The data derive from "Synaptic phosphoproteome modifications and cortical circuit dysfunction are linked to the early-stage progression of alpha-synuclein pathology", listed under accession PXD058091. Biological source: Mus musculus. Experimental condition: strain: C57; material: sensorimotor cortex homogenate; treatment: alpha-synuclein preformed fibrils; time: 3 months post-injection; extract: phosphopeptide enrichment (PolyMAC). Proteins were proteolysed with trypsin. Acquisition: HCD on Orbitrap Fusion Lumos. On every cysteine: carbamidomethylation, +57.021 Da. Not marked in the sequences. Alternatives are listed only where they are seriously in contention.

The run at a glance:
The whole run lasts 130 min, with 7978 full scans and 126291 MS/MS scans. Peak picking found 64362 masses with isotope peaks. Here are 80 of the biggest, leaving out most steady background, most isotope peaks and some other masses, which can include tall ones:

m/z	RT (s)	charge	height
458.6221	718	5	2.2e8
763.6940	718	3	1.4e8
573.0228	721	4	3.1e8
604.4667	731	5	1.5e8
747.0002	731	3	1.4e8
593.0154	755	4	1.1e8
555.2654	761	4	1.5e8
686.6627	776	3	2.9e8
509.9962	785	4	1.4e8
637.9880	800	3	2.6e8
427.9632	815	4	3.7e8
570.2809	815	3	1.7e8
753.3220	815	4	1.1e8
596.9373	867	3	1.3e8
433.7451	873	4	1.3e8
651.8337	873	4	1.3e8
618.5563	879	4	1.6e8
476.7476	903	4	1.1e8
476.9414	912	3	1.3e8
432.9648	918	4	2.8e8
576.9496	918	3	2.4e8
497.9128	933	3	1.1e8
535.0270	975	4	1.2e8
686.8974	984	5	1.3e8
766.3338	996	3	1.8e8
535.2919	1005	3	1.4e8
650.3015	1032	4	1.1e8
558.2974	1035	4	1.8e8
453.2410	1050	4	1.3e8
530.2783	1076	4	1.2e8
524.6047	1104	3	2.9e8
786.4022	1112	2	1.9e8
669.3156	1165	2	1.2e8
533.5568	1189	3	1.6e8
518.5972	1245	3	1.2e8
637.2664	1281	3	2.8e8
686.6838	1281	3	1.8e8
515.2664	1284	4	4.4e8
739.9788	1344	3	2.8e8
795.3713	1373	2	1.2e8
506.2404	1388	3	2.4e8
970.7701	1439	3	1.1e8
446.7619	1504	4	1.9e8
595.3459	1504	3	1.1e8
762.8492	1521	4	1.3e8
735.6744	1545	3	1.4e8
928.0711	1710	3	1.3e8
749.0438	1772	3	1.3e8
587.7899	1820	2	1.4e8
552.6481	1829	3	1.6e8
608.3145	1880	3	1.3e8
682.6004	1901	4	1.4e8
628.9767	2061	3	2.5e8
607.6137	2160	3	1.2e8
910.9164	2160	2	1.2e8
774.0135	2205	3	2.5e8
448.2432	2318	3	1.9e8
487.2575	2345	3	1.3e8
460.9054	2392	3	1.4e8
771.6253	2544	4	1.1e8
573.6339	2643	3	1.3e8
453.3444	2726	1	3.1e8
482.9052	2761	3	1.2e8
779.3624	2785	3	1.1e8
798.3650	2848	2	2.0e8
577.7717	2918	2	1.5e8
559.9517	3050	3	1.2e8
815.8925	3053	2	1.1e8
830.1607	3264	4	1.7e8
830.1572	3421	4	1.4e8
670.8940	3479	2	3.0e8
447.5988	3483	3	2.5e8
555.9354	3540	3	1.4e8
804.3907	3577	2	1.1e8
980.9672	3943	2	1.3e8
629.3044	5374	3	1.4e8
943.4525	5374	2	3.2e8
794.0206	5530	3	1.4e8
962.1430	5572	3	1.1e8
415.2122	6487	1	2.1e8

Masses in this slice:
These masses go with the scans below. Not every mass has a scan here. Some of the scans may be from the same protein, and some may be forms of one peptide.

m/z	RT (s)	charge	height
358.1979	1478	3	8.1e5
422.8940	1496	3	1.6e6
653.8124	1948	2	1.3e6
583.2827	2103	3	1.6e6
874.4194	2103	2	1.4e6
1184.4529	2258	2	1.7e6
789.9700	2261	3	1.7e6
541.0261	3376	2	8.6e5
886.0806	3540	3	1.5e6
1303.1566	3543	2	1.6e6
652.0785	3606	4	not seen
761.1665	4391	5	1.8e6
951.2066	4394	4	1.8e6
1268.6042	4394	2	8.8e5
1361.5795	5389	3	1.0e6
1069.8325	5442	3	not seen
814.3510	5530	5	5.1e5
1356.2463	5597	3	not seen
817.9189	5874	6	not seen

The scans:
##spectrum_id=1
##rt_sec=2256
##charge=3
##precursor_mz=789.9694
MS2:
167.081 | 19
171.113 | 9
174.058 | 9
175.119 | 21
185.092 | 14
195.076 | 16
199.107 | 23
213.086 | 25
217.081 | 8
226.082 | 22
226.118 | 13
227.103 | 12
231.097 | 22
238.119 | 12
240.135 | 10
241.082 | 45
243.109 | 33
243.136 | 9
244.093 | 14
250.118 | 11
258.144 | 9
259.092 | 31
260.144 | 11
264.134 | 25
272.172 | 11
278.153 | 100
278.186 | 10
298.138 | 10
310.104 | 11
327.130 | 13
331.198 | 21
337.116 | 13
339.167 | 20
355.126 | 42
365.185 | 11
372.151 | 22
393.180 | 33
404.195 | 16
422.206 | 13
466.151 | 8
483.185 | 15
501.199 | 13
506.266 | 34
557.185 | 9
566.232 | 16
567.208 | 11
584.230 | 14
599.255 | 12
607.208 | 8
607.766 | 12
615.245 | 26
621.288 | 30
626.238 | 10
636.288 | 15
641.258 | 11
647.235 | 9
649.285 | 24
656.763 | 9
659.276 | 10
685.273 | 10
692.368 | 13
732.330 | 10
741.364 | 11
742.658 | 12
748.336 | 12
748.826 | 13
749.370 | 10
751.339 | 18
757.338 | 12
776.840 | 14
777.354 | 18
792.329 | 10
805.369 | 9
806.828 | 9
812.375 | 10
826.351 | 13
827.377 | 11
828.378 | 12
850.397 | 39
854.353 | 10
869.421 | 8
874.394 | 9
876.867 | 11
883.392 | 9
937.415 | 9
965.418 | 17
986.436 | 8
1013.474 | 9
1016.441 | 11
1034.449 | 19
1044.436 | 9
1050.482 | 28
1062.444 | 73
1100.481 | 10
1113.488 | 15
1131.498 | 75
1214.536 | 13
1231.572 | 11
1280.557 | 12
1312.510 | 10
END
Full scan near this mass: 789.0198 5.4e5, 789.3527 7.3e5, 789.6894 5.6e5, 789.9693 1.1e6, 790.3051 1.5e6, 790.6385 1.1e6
Call: EENQTGPTTT(ph)PS(ph)DTQDLDMK (fairly confident, 90%)
From: Paralemmin-1 (Palm, Q9Z0P4)
Peak identities: y(2) at 278.15, y(10)-H3PO4 at 1131.50, b(2)-H2O at 241.08, b(3)-H2O at 355.13, y(7) at 850.40, y(4) at 506.27, y(3) at 393.18, b(2) at 259.09, y(5) at 621.29, y(10)²⁺ at 615.25, a(2) at 231.10, internal ENQ at 372.15, y(9)-H3PO4 at 1034.45, y(8) at 965.42, b(4)-H2O at 483.19, b(5)-H2O at 584.23, b(4) at 501.20, b(6)-H2O at 641.26, y(2)-H2O at 260.14, y(11)-H3PO4 at 1312.51, y(6)-NH3 at 732.33, y(11)-H3PO4²⁺ at 656.76

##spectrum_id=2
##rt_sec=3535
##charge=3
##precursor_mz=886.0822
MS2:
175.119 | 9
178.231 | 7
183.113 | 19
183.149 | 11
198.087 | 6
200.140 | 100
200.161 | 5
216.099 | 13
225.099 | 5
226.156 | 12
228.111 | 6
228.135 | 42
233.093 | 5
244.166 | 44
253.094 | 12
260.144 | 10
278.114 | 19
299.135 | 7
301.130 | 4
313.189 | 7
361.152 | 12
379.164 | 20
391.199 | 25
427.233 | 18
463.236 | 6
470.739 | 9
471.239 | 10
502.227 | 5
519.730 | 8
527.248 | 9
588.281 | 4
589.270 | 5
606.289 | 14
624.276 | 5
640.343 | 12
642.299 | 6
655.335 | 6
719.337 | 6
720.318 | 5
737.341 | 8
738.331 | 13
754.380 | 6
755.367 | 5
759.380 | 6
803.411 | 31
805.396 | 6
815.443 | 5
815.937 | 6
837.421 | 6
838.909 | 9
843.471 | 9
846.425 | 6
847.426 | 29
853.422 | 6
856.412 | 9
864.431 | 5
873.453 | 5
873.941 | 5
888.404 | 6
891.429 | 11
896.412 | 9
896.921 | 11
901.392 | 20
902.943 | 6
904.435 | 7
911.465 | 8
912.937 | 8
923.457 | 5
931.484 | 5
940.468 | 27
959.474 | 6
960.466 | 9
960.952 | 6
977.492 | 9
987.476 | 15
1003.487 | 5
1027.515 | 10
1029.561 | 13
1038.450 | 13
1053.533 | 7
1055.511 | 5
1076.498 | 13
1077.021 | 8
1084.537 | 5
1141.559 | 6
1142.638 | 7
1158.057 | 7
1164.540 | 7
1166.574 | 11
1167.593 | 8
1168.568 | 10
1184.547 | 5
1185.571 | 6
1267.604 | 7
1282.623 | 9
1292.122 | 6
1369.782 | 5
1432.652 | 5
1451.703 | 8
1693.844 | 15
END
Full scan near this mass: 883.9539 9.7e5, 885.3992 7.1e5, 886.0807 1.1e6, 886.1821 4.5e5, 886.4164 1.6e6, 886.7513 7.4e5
Call: NLYNTMKPSNLDNLHYNVNS(ph)PK (confident, 99%)
From: Protein shisa-7 (Shisa7, Q8C3Q5)
Peak identities: a(2) at 200.14, y(2) at 244.17, b(2) at 228.14, y(7)-H3PO4 at 803.41, b(7)-H2O at 847.43, y(8)-H3PO4 at 940.47, b(3) at 391.20, internal YNT at 379.16, y(7) at 901.39, internal YN at 278.11, y(4)-H3PO4 at 427.23, y(15)-H3PO4 at 1693.84, b(5) at 606.29, y(18)²⁺ at 1076.50, y(8) at 1038.45, y(6) at 738.33, internal NT at 216.10, y(6)-NH3²⁺ at 361.15, y(2)-H2O at 226.16, y(6)-H3PO4 at 640.34, y(15)²⁺+i at 896.92, y(8)-H3PO4²⁺+i at 471.24, y(18)-H3PO4²⁺ at 1027.52, internal MK at 260.14, y(16)²⁺ at 960.47, internal PSNLD at 527.25, y(15)²⁺ at 896.41, y(11)-H3PO4 at 1282.62, y(8)-H3PO4²⁺ at 470.74, y(10)-H3PO4 at 1167.59, b(6) at 737.34, y(16)-H3PO4²⁺ at 911.47, y(8)²⁺ at 519.73, b(20)-H3PO4²⁺ at 1158.06, y(9)-H3PO4 at 1053.53, y(3)-H3PO4 at 313.19, internal PSN at 299.14, internal NT-H2O at 198.09, precursor-H3PO4³⁺ at 853.42, y(6)-H2O at 720.32, y(5) at 624.28, y(19)-H3PO4²⁺ at 1084.54, y(13)-H3PO4²⁺ at 755.37, b(5)-NH3 at 589.27, internal HY at 301.13, b(5)-H2O at 588.28

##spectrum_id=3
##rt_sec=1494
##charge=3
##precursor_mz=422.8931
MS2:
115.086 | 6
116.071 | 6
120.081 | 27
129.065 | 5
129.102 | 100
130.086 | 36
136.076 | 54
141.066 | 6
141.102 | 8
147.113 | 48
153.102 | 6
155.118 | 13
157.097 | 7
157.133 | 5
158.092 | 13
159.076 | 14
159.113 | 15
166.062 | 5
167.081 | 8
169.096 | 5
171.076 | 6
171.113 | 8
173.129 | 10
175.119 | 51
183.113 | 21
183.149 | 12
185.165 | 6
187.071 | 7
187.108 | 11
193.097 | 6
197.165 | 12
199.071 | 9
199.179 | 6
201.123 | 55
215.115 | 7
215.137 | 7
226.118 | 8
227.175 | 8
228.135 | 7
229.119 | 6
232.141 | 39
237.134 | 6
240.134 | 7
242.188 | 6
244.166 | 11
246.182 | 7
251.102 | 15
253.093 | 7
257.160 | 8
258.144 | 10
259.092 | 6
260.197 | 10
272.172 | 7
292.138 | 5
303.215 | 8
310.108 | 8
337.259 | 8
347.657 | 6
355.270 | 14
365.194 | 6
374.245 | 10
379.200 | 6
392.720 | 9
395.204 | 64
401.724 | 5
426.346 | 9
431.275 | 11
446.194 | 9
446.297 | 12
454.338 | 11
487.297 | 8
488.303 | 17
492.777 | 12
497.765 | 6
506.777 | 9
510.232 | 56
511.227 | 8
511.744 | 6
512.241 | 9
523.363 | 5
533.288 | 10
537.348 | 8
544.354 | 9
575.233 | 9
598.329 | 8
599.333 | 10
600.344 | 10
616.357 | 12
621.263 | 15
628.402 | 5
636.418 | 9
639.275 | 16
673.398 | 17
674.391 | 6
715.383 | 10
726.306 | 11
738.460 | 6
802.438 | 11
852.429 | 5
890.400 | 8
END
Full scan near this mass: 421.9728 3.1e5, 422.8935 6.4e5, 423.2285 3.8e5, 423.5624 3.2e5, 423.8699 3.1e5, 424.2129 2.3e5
Call: KLLVSSEDYGR (fairly confident, 90%)
From: Spectrin alpha chain, non-erythrocytic 1 (Sptan1, P16546)
Peak identities: y(3) at 395.20, y(4) at 510.23, Y immonium at 136.08, y(1) at 175.12, y(2) at 232.14, y(5) at 639.28, y(5)-H2O at 621.26, b(3) at 355.27, y(1)-NH3 at 158.09, b(4) at 454.34, y(6) at 726.31, a(4) at 426.35, b(3)-H2O at 337.26, y(2)-NH3 at 215.12, b(2) at 242.19, b(5)-H2O at 523.36, b(6) at 628.40

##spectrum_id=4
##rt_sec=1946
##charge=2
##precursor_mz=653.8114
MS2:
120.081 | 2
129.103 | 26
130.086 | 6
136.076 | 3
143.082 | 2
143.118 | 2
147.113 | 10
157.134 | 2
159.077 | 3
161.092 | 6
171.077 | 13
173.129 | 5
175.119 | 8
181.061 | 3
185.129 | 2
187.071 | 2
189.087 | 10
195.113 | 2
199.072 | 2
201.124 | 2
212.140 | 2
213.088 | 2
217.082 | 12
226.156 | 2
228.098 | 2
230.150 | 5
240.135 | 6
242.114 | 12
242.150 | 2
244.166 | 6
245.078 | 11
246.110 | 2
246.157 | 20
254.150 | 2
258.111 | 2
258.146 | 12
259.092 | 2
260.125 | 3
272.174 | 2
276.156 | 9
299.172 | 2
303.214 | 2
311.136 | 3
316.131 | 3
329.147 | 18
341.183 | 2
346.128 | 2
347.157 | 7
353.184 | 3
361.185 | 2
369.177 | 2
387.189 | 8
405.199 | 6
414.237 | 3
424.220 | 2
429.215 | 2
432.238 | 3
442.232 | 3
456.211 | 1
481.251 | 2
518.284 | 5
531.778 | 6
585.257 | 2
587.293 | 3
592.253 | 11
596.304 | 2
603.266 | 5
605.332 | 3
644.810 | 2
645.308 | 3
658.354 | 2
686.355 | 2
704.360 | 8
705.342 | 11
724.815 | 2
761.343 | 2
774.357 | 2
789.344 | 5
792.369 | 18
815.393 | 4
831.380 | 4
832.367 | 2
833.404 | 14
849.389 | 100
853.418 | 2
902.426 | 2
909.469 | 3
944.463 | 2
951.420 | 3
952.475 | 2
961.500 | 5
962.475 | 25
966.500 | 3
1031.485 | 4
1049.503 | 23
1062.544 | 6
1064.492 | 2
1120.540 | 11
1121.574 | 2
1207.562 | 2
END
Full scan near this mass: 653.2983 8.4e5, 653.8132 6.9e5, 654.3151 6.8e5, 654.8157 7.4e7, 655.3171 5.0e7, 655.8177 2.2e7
Call: DETKEWIEEK (confident, 99%)
From: Spectrin alpha chain, non-erythrocytic 1 (Sptan1, P16546)
Peak identities: y(1)-H2O at 129.10, y(6) at 833.40, y(2)-H2O at 258.15, a(2) at 217.08, b(2) at 245.08, y(1) at 147.11, y(2) at 276.16, y(3)-H2O at 387.19, y(5) at 704.36, y(8)²⁺ at 531.78, y(8) at 1062.54, y(3) at 405.20, y(1)-NH3 at 130.09, y(7) at 961.50, y(4) at 518.28, b(5) at 603.27, b(6) at 789.34, y(6)-H2O at 815.39, precursor-NH3²⁺ at 645.31, y(9)-H2O²⁺ at 587.29, b(7) at 902.43, y(7)²⁺ at 481.25, internal EWI at 429.22, y(9)²⁺ at 596.30, precursor-H2O²⁺ at 644.81, y(5)-H2O at 686.36, b(5)-H2O at 585.26, b(3) at 346.13, b(4)-H2O at 456.21

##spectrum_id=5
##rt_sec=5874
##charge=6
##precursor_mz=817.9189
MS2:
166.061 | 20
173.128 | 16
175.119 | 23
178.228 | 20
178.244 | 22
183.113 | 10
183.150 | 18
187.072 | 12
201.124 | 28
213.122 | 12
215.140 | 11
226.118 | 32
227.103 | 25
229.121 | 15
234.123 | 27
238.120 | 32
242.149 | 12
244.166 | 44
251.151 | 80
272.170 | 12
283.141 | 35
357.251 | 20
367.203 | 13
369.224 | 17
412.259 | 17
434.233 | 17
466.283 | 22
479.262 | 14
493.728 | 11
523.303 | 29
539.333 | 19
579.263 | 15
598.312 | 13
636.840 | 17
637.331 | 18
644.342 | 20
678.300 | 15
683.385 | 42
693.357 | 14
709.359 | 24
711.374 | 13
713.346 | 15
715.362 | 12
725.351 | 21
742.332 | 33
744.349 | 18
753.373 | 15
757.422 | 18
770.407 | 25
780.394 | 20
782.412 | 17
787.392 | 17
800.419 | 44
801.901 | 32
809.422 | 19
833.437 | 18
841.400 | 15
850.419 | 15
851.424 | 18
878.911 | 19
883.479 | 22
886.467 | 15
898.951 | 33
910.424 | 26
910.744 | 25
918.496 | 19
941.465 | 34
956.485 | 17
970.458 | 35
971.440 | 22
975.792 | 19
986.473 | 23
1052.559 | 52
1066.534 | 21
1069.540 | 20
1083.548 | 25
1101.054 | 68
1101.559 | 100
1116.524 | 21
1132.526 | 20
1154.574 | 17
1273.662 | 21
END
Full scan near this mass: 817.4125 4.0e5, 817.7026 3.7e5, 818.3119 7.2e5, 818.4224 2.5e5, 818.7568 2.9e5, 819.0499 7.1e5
Call: no peptide assigned

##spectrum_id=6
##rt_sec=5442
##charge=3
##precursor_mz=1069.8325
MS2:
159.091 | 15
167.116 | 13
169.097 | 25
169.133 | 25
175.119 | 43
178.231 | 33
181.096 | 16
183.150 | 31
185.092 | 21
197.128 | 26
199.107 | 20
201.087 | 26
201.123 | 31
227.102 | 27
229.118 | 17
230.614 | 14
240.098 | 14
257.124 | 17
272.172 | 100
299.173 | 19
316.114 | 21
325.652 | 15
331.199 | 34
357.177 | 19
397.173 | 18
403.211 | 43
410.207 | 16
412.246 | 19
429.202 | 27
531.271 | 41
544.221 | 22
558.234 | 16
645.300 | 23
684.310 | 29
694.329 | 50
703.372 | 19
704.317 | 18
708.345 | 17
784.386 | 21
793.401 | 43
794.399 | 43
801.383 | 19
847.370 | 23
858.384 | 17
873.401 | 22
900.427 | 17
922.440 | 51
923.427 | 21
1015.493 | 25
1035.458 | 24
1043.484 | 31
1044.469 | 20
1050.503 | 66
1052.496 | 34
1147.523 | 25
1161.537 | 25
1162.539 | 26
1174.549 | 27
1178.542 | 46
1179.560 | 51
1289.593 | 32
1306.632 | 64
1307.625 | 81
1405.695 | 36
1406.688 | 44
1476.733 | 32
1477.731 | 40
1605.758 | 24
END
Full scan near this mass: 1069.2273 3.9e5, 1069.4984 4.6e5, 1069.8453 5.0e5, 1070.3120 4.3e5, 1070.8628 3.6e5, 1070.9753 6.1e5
Call: VAEDLESEGLMAEEVQ(deam)AVQQQEVYGAMPR (leaning, 70%) / VAEDLESEGLMAEEVQAVQQQEVYGAMPR isolated at M+1 (doubtful, 10%) / VAEDLESEGLMAEEVQAVQ(deam)QQEVYGAMPR (doubtful, 10%)
From: Spectrin alpha chain, non-erythrocytic 1 (Sptan1, P16546)
Peak identities, taking the likeliest candidate: y(2) at 272.17, y(11)+i at 1307.63, y(9) at 1050.50, y(11) at 1306.63, y(8) at 922.44, y(6) at 694.33, y(10) at 1178.54, y(12)+i at 1406.69, y(3) at 403.21, y(7) at 793.40, y(7)+i at 794.40, y(1) at 175.12, y(5) at 531.27, y(13)+i at 1477.73, y(12) at 1405.70, y(13) at 1476.73, y(11)-NH3 at 1289.59, b(10) at 1043.48, b(11) at 1174.55, internal AE at 201.09, y(10)-NH3+i at 1162.54, a(10) at 1015.49, y(10)-NH3 at 1161.54, y(14) at 1605.76, y(11)-NH3²⁺ at 645.30, internal AED at 316.11, internal AVQ at 299.17, internal QEV at 357.18, b(4)-H2O at 397.17, y(4)-NH3²⁺ at 229.12, internal QQ at 257.12

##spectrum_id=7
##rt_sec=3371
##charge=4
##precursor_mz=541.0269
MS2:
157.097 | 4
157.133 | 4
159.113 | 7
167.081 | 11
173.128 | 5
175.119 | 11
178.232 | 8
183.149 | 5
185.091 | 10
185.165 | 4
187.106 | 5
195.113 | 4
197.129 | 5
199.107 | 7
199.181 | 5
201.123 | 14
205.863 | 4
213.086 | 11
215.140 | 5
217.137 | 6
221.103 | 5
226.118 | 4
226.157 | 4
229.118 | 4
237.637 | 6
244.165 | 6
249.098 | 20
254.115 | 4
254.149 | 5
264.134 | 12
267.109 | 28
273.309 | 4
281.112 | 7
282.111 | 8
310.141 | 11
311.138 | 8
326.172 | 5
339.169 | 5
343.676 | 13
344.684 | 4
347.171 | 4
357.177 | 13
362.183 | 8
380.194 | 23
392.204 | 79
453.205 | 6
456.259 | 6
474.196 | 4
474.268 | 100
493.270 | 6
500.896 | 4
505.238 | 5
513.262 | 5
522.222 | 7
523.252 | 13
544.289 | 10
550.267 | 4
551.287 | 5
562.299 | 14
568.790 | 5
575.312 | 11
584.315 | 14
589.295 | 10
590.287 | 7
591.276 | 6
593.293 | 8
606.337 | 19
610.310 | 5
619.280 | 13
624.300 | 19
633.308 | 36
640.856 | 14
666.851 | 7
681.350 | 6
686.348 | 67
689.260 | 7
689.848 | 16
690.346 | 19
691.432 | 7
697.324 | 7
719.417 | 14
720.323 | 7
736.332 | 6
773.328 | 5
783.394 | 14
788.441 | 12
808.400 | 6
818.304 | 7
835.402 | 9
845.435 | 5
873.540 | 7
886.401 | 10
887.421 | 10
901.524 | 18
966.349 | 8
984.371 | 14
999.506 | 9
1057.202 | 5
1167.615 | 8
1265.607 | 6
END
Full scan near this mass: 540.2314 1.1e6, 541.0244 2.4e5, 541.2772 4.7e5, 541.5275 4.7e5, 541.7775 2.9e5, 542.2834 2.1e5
Call: EHLLS(ph)PPRSPALPPDPTTR (leaning, 70%) / EHLLSPPRS(ph)PALPPDPTTR (doubtful, 25%)
From: Protein shisa-7 (Shisa7, Q8C3Q5)
Peak identities, taking the likeliest candidate: y(4) at 474.27, y(7)²⁺ at 392.20, y(6) at 686.35, b(11)²⁺ at 633.31, b(2) at 267.11, b(3) at 380.19, b(2)-H2O at 249.10, internal PPRSPA at 606.34, b(11)-H2O²⁺ at 624.30, b(12)²⁺+i at 690.35, b(12)²⁺ at 689.85, b(12)-H3PO4²⁺ at 640.86, b(11)-H3PO4²⁺ at 584.32, y(7) at 783.39, b(5)-H3PO4 at 562.30, y(6)²⁺ at 343.68, internal SP-H2O at 167.08, internal PD at 213.09, y(1) at 175.12, internal PPD at 310.14, internal SP at 185.09, y(5) at 589.30, b(15)-H2O²⁺ at 835.40, b(3)-H2O at 362.18, internal PT at 199.11, b(11) at 1265.61, y(4)²⁺ at 237.64, y(4)-H2O at 456.26, internal SP-CO at 157.10, internal PP at 195.11

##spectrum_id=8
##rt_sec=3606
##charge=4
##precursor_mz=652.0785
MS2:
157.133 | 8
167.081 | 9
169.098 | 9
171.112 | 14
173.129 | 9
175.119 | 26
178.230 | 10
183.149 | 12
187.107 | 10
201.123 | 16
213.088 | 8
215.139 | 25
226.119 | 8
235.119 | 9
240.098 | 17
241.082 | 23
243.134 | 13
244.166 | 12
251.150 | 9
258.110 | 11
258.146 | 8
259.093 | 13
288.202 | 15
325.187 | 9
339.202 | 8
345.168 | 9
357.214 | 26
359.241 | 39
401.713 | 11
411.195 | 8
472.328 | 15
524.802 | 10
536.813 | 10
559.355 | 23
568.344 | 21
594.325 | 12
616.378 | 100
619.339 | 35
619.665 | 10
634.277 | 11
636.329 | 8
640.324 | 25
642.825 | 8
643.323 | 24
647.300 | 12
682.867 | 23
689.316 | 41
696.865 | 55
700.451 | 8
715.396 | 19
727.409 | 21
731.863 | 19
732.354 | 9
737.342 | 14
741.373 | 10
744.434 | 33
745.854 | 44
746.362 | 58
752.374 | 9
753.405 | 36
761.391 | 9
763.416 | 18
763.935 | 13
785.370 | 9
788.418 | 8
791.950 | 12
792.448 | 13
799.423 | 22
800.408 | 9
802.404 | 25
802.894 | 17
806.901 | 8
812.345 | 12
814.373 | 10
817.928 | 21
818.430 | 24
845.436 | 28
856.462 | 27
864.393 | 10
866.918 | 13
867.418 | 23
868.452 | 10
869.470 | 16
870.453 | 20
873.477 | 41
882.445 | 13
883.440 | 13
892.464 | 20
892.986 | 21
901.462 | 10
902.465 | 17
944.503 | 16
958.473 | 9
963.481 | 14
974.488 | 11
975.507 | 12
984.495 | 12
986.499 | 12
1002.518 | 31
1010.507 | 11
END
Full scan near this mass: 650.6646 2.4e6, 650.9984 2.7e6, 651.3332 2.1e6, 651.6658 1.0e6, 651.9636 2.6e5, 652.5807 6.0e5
Call: KLDPAQS(ph)ASRENLLEEQGSIALR (leaning, 80%) / KLDPAQSAS(ph)RENLLEEQGSIALR (doubtful, 15%)
From: Spectrin alpha chain, non-erythrocytic 1 (Sptan1, P16546)
Peak identities, taking the likeliest candidate: y(6) at 616.38, b(13)²⁺+i at 746.36, b(13)-H3PO4²⁺ at 696.87, b(13)²⁺ at 745.85, b(12)²⁺ at 689.32, y(8) at 873.48, y(3) at 359.24, b(14)-H3PO4²⁺ at 753.41, y(7) at 744.43, y(9) at 1002.52, y(8)-NH3 at 856.46, b(3) at 357.21, y(1) at 175.12, internal LE-CO at 215.14, b(14)²⁺ at 802.40, b(12)-H3PO4²⁺ at 640.32, b(15)-H3PO4²⁺+i at 818.43, b(15)²⁺+i at 867.42, y(5) at 559.36, internal EE-H2O at 241.08, b(15)-H3PO4²⁺ at 817.93, y(7)-NH3 at 727.41, internal EQ-H2O at 240.10, internal SI at 201.12, y(4) at 472.33, y(2) at 288.20, b(13)-NH3²⁺ at 737.34, internal LE at 243.13, internal EE at 259.09, b(15)²⁺ at 866.92, b(16)-H3PO4²⁺ at 882.45, internal EQ at 258.11, internal PA at 169.10, internal SI-CO at 173.13, internal DP at 213.09, b(6)-NH3 at 636.33, b(3)-H2O at 339.20, internal GSI at 258.15

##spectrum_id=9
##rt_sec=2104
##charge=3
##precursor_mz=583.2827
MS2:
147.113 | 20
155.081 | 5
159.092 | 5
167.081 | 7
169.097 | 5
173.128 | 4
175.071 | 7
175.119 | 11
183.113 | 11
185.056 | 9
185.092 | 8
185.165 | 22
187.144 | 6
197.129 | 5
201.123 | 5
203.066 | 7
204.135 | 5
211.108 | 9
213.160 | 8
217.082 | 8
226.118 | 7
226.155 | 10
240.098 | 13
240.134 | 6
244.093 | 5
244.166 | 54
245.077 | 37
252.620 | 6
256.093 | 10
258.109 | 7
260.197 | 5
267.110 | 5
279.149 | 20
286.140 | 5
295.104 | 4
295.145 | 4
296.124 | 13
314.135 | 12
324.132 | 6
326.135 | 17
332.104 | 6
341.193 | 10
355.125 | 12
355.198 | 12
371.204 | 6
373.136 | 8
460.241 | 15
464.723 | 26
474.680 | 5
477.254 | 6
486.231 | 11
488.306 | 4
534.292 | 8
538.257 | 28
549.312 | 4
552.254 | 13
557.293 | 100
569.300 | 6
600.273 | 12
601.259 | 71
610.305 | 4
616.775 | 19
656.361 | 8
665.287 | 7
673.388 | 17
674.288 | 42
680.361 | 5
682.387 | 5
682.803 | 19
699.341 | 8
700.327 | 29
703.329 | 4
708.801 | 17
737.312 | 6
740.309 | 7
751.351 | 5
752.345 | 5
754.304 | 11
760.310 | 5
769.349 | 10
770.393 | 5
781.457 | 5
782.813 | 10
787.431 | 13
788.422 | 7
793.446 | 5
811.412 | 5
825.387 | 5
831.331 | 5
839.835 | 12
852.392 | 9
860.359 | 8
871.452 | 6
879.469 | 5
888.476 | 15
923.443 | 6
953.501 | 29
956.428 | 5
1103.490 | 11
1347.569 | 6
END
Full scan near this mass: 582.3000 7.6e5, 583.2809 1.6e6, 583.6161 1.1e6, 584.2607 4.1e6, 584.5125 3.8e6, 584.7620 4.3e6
Call: DRVN(deam)DVCTNGQDLIK (fairly confident, 95%)
From: Spectrin alpha chain, non-erythrocytic 1 (Sptan1, P16546)
Peak identities: b(5) at 601.26, b(6) at 700.33, y(1) at 147.11, y(6) at 673.39, y(8) at 888.48, y(7) at 787.43, b(4) at 486.23, b(7) at 860.36, y(6)-NH3 at 656.36, y(8)-NH3 at 871.45, y(3)²⁺ at 187.14, b(3) at 371.20, y(2) at 260.20, y(4) at 488.31

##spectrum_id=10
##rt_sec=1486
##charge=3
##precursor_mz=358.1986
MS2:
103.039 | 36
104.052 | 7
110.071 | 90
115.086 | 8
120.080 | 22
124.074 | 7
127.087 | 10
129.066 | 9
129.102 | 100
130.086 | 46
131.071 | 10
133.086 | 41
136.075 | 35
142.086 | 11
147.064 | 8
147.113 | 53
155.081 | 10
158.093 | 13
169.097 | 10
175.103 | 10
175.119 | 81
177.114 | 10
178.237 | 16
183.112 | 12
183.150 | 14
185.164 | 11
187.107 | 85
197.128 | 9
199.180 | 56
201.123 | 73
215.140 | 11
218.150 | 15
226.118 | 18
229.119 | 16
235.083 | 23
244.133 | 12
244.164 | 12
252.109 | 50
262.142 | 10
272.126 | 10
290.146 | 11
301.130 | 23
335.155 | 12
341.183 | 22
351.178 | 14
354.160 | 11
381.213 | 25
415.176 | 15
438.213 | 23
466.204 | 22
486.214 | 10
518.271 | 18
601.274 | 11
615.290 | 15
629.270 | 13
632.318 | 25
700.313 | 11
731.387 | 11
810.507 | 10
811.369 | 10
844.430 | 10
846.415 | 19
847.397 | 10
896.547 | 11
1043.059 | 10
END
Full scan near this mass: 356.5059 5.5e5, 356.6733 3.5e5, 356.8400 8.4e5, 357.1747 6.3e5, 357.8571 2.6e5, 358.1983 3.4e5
Call: LIDVNHYAK (confident, 99%)
From: Spectrin alpha chain, non-erythrocytic 1 (Sptan1, P16546)
Peak identities: y(1)-H2O at 129.10, H immonium at 110.07, y(2)-NH3 at 201.12, a(2) at 199.18, y(1) at 147.11, y(1)-NH3 at 130.09, Y immonium at 136.08, y(3) at 381.21, y(5) at 632.32, internal DVNH at 466.20, y(7) at 846.42, y(4) at 518.27, y(2) at 218.15, internal NHY at 415.18, y(5)-NH3 at 615.29, internal VNH at 351.18, y(6) at 731.39, internal NHYA at 486.21

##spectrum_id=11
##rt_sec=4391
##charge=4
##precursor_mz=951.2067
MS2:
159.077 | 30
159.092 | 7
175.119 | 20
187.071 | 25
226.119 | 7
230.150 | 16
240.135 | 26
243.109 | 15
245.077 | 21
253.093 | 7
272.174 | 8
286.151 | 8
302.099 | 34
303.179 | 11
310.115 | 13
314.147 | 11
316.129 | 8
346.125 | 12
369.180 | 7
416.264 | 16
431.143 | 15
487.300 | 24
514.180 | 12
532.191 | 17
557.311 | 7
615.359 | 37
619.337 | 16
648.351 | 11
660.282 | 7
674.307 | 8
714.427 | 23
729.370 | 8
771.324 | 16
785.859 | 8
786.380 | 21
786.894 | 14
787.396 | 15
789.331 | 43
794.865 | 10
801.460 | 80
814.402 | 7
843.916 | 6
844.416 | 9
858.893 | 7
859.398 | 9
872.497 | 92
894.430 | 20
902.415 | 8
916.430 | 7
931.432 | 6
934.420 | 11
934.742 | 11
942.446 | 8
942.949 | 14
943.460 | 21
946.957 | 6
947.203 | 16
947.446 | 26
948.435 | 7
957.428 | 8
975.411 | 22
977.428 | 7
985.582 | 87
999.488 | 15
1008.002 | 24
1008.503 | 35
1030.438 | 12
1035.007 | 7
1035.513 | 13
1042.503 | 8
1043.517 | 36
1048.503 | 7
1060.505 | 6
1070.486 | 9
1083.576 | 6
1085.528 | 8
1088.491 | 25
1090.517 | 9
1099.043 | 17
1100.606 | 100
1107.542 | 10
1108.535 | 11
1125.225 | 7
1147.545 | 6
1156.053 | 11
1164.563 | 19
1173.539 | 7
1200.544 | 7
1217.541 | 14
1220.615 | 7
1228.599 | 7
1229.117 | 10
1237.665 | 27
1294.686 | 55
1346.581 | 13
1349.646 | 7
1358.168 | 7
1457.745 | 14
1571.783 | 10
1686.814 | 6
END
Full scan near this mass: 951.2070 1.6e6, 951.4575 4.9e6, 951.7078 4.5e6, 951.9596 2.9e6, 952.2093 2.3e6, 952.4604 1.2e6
Call: DADETKEWIEEKNQALNTDNYGHDLASVQALQR (confident, 99%)
From: Spectrin alpha chain, non-erythrocytic 1 (Sptan1, P16546)
Peak identities: y(10) at 1100.61, y(8) at 872.50, y(9) at 985.58, y(7) at 801.46, y(12) at 1294.69, b(7) at 789.33, y(5) at 615.36, y(19)²⁺ at 1043.52, y(18)²⁺+i at 1008.50, b(3) at 302.10, a(2) at 159.08, y(11) at 1237.67, precursor-NH3⁴⁺+2i at 947.45, b(9) at 1088.49, b(2) at 187.07, y(4) at 487.30, y(18)²⁺ at 1008.00, y(6) at 714.43, b(8) at 975.41, internal DE at 245.08, y(16)²⁺ at 894.43, y(1) at 175.12, y(21)²⁺ at 1164.56, b(5) at 532.19, y(20)-NH3²⁺ at 1099.04, b(7)-H2O at 771.32, precursor-NH3⁴⁺+i at 947.20, y(11)²⁺ at 619.34, y(3) at 416.26, internal TK at 230.15, b(4) at 431.14, y(18)-NH3²⁺ at 999.49, internal NQ at 243.11, y(17)-NH3²⁺ at 942.95, y(13) at 1457.75, b(10) at 1217.54, internal GHD at 310.12, b(11) at 1346.58, y(19)-NH3²⁺+i at 1035.51, b(5)-H2O at 514.18, internal DET at 346.13, y(21)-NH3²⁺ at 1156.05, y(2) at 303.18, internal NQA at 314.15, y(20)²⁺ at 1107.54, y(14) at 1571.78, b(13)²⁺ at 794.87, y(15)²⁺+i at 844.42, b(9)-H2O at 1070.49, b(14)²⁺+i at 859.40, internal EW at 316.13, b(16)-NH3²⁺ at 942.45, b(13)-H2O²⁺ at 785.86, y(2)-NH3 at 286.15, y(13)²⁺ at 729.37, W immonium at 159.09, internal HD at 253.09, internal KEWI at 557.31, b(25)³⁺ at 977.43, y(19)-NH3²⁺ at 1035.01, b(14)²⁺ at 858.89, y(22)²⁺ at 1228.60, b(6) at 660.28, y(15)²⁺ at 843.92, y(15) at 1686.81, precursor-NH3⁴⁺ at 946.96, y(10)-NH3 at 1083.58

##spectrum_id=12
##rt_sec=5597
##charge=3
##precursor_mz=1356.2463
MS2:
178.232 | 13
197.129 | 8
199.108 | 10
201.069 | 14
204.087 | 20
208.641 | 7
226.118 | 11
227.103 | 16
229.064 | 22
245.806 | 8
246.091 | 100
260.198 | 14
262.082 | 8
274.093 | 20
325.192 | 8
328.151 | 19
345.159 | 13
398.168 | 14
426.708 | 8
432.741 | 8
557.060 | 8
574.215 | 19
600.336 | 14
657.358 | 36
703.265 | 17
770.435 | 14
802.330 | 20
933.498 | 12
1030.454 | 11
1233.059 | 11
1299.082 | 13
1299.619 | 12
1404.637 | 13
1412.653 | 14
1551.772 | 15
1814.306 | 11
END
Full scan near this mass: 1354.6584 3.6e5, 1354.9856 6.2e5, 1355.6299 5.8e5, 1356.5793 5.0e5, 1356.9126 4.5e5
Call: MNVPETMNEVLDMS(ph)DDEGEDAITGDTDKYLGPQDLK isolated at M+1 (doubtful, 15%) / MNVPETMNEVLDMSDDEGEDAITGDT(ph)DKYLGPQDLK isolated at M+1 (doubtful, 15%) / MNVPETMNEVLDMSDDEGEDAIT(ph)GDTDKYLGPQDLK isolated at M+1 (doubtful, 15%) / MNVPET(ph)MNEVLDMSDDEGEDAITGDTDKYLGPQDLK isolated at M+1 (doubtful, 10%)
From: Ankyrin 3, epithelial (Ank3, S4R2S8), if the peptide is right
Peak identities, taking the likeliest candidate: b(2) at 246.09, y(6) at 657.36, b(2)-NH3 at 229.06, internal PET at 328.15, y(2) at 260.20, y(7) at 770.44, y(5) at 600.34, internal GPQD at 398.17, b(3) at 345.16, y(8) at 933.50

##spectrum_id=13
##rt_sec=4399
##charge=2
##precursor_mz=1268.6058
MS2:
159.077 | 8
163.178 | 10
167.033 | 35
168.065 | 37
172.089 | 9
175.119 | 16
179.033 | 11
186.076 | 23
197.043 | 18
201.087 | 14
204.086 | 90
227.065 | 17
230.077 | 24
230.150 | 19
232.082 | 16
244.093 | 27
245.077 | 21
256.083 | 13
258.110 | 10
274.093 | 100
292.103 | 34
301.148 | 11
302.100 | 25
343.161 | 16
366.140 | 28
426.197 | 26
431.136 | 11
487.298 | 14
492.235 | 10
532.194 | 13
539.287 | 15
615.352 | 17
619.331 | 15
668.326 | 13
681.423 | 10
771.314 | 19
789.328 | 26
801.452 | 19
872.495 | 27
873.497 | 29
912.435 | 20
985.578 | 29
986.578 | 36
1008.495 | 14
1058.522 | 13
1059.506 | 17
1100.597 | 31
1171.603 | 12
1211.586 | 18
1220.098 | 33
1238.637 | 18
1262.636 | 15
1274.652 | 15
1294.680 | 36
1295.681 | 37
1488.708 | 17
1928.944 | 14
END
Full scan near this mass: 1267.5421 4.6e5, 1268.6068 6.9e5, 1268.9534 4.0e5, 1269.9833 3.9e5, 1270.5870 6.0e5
Compared with scan 11, this peptide measures about 1265.60 Da lighter. The peaks in common include that scan's y(4), y(5), y(7), y(8), y(9), y(10), y(11)²⁺ and y(12).
Call: KNQALNT(ph)DNYGHDLASVQALQR (fairly confident, 85%)
From: Spectrin alpha chain, non-erythrocytic 1 (Sptan1, P16546)
Peak identities: y(12)+i at 1295.68, y(12) at 1294.68, y(9)+i at 986.58, y(10) at 1100.60, y(8)+i at 873.50, y(9) at 985.58, y(8) at 872.50, b(17)-H3PO4²⁺ at 912.44, y(7) at 801.45, y(5) at 615.35, y(1) at 175.12, y(11)²⁺ at 619.33, y(4) at 487.30

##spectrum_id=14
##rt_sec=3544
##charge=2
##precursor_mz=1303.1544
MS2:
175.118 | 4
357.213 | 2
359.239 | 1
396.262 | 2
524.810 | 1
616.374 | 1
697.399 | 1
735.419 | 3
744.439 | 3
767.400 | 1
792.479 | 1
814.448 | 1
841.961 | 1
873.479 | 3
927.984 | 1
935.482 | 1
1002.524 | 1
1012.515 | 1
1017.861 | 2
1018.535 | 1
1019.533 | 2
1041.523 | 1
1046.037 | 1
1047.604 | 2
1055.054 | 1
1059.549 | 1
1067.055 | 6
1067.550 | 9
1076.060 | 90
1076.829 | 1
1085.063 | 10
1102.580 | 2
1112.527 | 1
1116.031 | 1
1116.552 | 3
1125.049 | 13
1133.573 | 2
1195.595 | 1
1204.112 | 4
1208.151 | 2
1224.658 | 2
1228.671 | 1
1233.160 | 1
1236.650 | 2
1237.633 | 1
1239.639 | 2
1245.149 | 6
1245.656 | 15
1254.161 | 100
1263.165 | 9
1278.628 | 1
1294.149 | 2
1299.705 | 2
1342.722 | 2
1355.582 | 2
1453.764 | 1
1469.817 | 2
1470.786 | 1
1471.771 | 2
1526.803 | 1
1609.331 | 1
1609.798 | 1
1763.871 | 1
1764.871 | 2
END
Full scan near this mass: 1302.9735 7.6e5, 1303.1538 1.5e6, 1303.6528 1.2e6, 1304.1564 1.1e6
Call: KLDPAQS(ph)ASRENLLEEQGSIALR (tentative, 50%) / KLDPAQSAS(ph)RENLLEEQGSIALR (tentative, 45%)
From: Spectrin alpha chain, non-erythrocytic 1 (Sptan1, P16546)
Peak identities, taking the likeliest candidate: precursor-H3PO4²⁺ at 1254.16, y(20)-H3PO4²⁺ at 1076.06, y(20)²⁺ at 1125.05, y(1) at 175.12, y(8) at 873.48, y(7) at 744.44, y(20)-NH3²⁺ at 1116.55, y(12) at 1342.72, b(16)-H3PO4+i at 1764.87, precursor-H2O²⁺ at 1294.15, y(21)-H3PO4²⁺ at 1133.57, y(13) at 1471.77, b(3) at 357.21, y(20)-H2O²⁺ at 1116.03, y(11) at 1228.67, y(6) at 616.37, y(14)²⁺ at 814.45, y(9) at 1002.52, y(3) at 359.24, b(16)-H3PO4 at 1763.87, y(17)-H3PO4²⁺ at 927.98, y(13)-H2O at 1453.76

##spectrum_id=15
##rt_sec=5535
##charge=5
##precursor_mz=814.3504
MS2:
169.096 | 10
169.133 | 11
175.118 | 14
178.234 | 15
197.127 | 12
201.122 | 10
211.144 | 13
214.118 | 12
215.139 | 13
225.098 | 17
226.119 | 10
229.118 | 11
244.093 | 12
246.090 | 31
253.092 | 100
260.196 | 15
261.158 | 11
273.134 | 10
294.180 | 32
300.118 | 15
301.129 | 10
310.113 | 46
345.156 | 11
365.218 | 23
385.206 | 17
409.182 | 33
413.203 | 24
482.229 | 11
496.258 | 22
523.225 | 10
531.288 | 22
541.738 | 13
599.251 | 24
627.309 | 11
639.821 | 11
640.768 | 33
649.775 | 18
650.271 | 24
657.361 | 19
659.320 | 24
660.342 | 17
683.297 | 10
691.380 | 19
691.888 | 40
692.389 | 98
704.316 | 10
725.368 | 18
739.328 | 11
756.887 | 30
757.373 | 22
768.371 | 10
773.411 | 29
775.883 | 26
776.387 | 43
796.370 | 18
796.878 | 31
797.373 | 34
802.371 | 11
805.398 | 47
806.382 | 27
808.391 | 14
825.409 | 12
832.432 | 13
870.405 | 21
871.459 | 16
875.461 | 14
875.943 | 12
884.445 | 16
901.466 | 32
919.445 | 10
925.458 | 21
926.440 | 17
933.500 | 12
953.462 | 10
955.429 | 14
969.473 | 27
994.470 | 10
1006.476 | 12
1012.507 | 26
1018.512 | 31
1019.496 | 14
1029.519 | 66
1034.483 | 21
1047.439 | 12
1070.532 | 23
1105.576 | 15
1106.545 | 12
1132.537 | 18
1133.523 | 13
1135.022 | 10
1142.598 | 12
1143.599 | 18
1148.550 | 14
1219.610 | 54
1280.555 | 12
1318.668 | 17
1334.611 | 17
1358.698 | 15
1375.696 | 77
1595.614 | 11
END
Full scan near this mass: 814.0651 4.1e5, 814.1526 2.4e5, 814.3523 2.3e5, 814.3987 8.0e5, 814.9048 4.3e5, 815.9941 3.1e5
Call: MNVPET(ph)MNEVLDMSDDEGEDAITGDTDKYLGPQDLK isolated at M+2 (tentative, 50%) / MNVPETMNEVLDMS(ph)DDEGEDAITGDTDKYLGPQDLK isolated at M+2 (doubtful, 20%) / MNVPET(ph)MN(deam)EVLDMSDDEGEDAITGDTDKYLGPQDLK isolated at M+1 (doubtful, 15%)
From: Ankyrin 3, epithelial (Ank3, S4R2S8)
Peak identities, taking the likeliest candidate: y(12)-NH3 at 1375.70, y(14)²⁺+i at 776.39, y(19)²⁺ at 1018.51, b(2) at 246.09, y(14)²⁺ at 775.88, y(17)²⁺ at 925.46, y(6) at 657.36, y(13)²⁺ at 725.37, y(2) at 260.20, y(15)²⁺ at 832.43, y(8) at 933.50, b(3) at 345.16

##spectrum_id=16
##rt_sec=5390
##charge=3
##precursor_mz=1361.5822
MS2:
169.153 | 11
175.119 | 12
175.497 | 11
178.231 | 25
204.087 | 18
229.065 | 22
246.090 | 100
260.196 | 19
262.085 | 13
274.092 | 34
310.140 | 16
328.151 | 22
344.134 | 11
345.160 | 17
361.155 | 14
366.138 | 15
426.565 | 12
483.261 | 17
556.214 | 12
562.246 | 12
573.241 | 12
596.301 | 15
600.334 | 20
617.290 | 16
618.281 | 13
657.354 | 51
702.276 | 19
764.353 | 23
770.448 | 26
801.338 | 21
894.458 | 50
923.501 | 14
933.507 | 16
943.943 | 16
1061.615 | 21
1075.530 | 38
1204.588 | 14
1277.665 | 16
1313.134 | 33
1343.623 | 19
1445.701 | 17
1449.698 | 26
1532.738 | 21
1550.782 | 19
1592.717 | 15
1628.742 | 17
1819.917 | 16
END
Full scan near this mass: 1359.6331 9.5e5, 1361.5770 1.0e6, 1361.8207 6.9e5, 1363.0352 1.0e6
Call: MNVPETM(ox)NEVLDMS(ph)DDEGEDAITGDTDKYLGPQDLK isolated at M+1 (doubtful, 30%) / MNVPETMNEVLDM(ox)S(ph)DDEGEDAITGDTDKYLGPQDLK isolated at M+1 (doubtful, 30%) / MNVPET(ph)MNEVLDM(ox)SDDEGEDAITGDTDKYLGPQDLK isolated at M+1 (doubtful, 15%) / MNVPETMNEVLDM(ox)SDDEGEDAIT(ph)GDTDKYLGPQDLK isolated at M+1 (doubtful, 5%)
From: Ankyrin 3, epithelial (Ank3, S4R2S8), if the peptide is right
Peak identities, taking the likeliest candidate: b(2) at 246.09, y(6) at 657.35, y(7) at 770.45, y(13) at 1449.70, internal PET at 328.15, b(2)-NH3 at 229.07, b(7)-H2O at 801.34, y(9) at 1061.62, y(14)-H2O at 1532.74, y(5) at 600.33, y(14) at 1550.78, y(2) at 260.20, b(3) at 345.16, y(8) at 933.51, y(11) at 1277.67, internal PET-H2O at 310.14

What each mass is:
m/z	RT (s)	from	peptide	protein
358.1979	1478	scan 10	LIDVNHYAK	Sptan1
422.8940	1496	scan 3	KLLVSSEDYGR	Sptan1
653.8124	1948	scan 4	DETKEWIEEK	Sptan1
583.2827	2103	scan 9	DRVN(deam)DVCTNGQDLIK	Sptan1
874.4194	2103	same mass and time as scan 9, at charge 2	DRVN(deam)DVCTNGQDLIK	Sptan1
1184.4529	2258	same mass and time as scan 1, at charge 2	EENQTGPTTT(ph)PS(ph)DTQDLDMK	Palm
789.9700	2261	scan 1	EENQTGPTTT(ph)PS(ph)DTQDLDMK	Palm
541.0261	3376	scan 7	EHLLS(ph)PPRSPALPPDPTTR (site uncertain)	Shisa7
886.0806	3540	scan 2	NLYNTMKPSNLDNLHYNVNS(ph)PK	Shisa7
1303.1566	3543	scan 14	KLDPAQS(ph)ASRENLLEEQGSIALR (site uncertain)	Sptan1
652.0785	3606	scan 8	KLDPAQS(ph)ASRENLLEEQGSIALR (site uncertain)	Sptan1
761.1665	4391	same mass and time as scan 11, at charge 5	DADETKEWIEEKNQALNTDNYGHDLASVQALQR	Sptan1
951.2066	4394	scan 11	DADETKEWIEEKNQALNTDNYGHDLASVQALQR	Sptan1
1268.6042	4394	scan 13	KNQALNT(ph)DNYGHDLASVQALQR	Sptan1
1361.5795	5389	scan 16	MNVPETM(ox)NEVLDMS(ph)DDEGEDAITGDTDKYLGPQDLK isolated at M+1 (only a guess)	Ank3, if the peptide is right
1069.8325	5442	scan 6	VAEDLESEGLMAEEVQ(deam)AVQQQEVYGAMPR (modification uncertain)	Sptan1
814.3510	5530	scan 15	MNVPET(ph)MNEVLDMSDDEGEDAITGDTDKYLGPQDLK isolated at M+2 (modification uncertain)	Ank3
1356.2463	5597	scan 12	MNVPETMNEVLDMS(ph)DDEGEDAITGDTDKYLGPQDLK isolated at M+1 (only a guess)	Ank3, if the peptide is right
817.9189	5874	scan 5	no label	-

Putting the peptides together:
- Scans 2 and 7: 2 peptides of Protein shisa-7 (Shisa7, Q8C3Q5). These scans cover residues 268-289 and 447-465 of its 558 residues.
- Scans 3, 4, 6, 8, 9, 10, 11, 13 and 14: 8 peptides of Spectrin alpha chain, non-erythrocytic 1 (Sptan1, P16546). These scans cover residues 638-646, 1023-1045, 1153-1181, 1241-1273, 1784-1794 and 1924-1938 of its 2472 residues.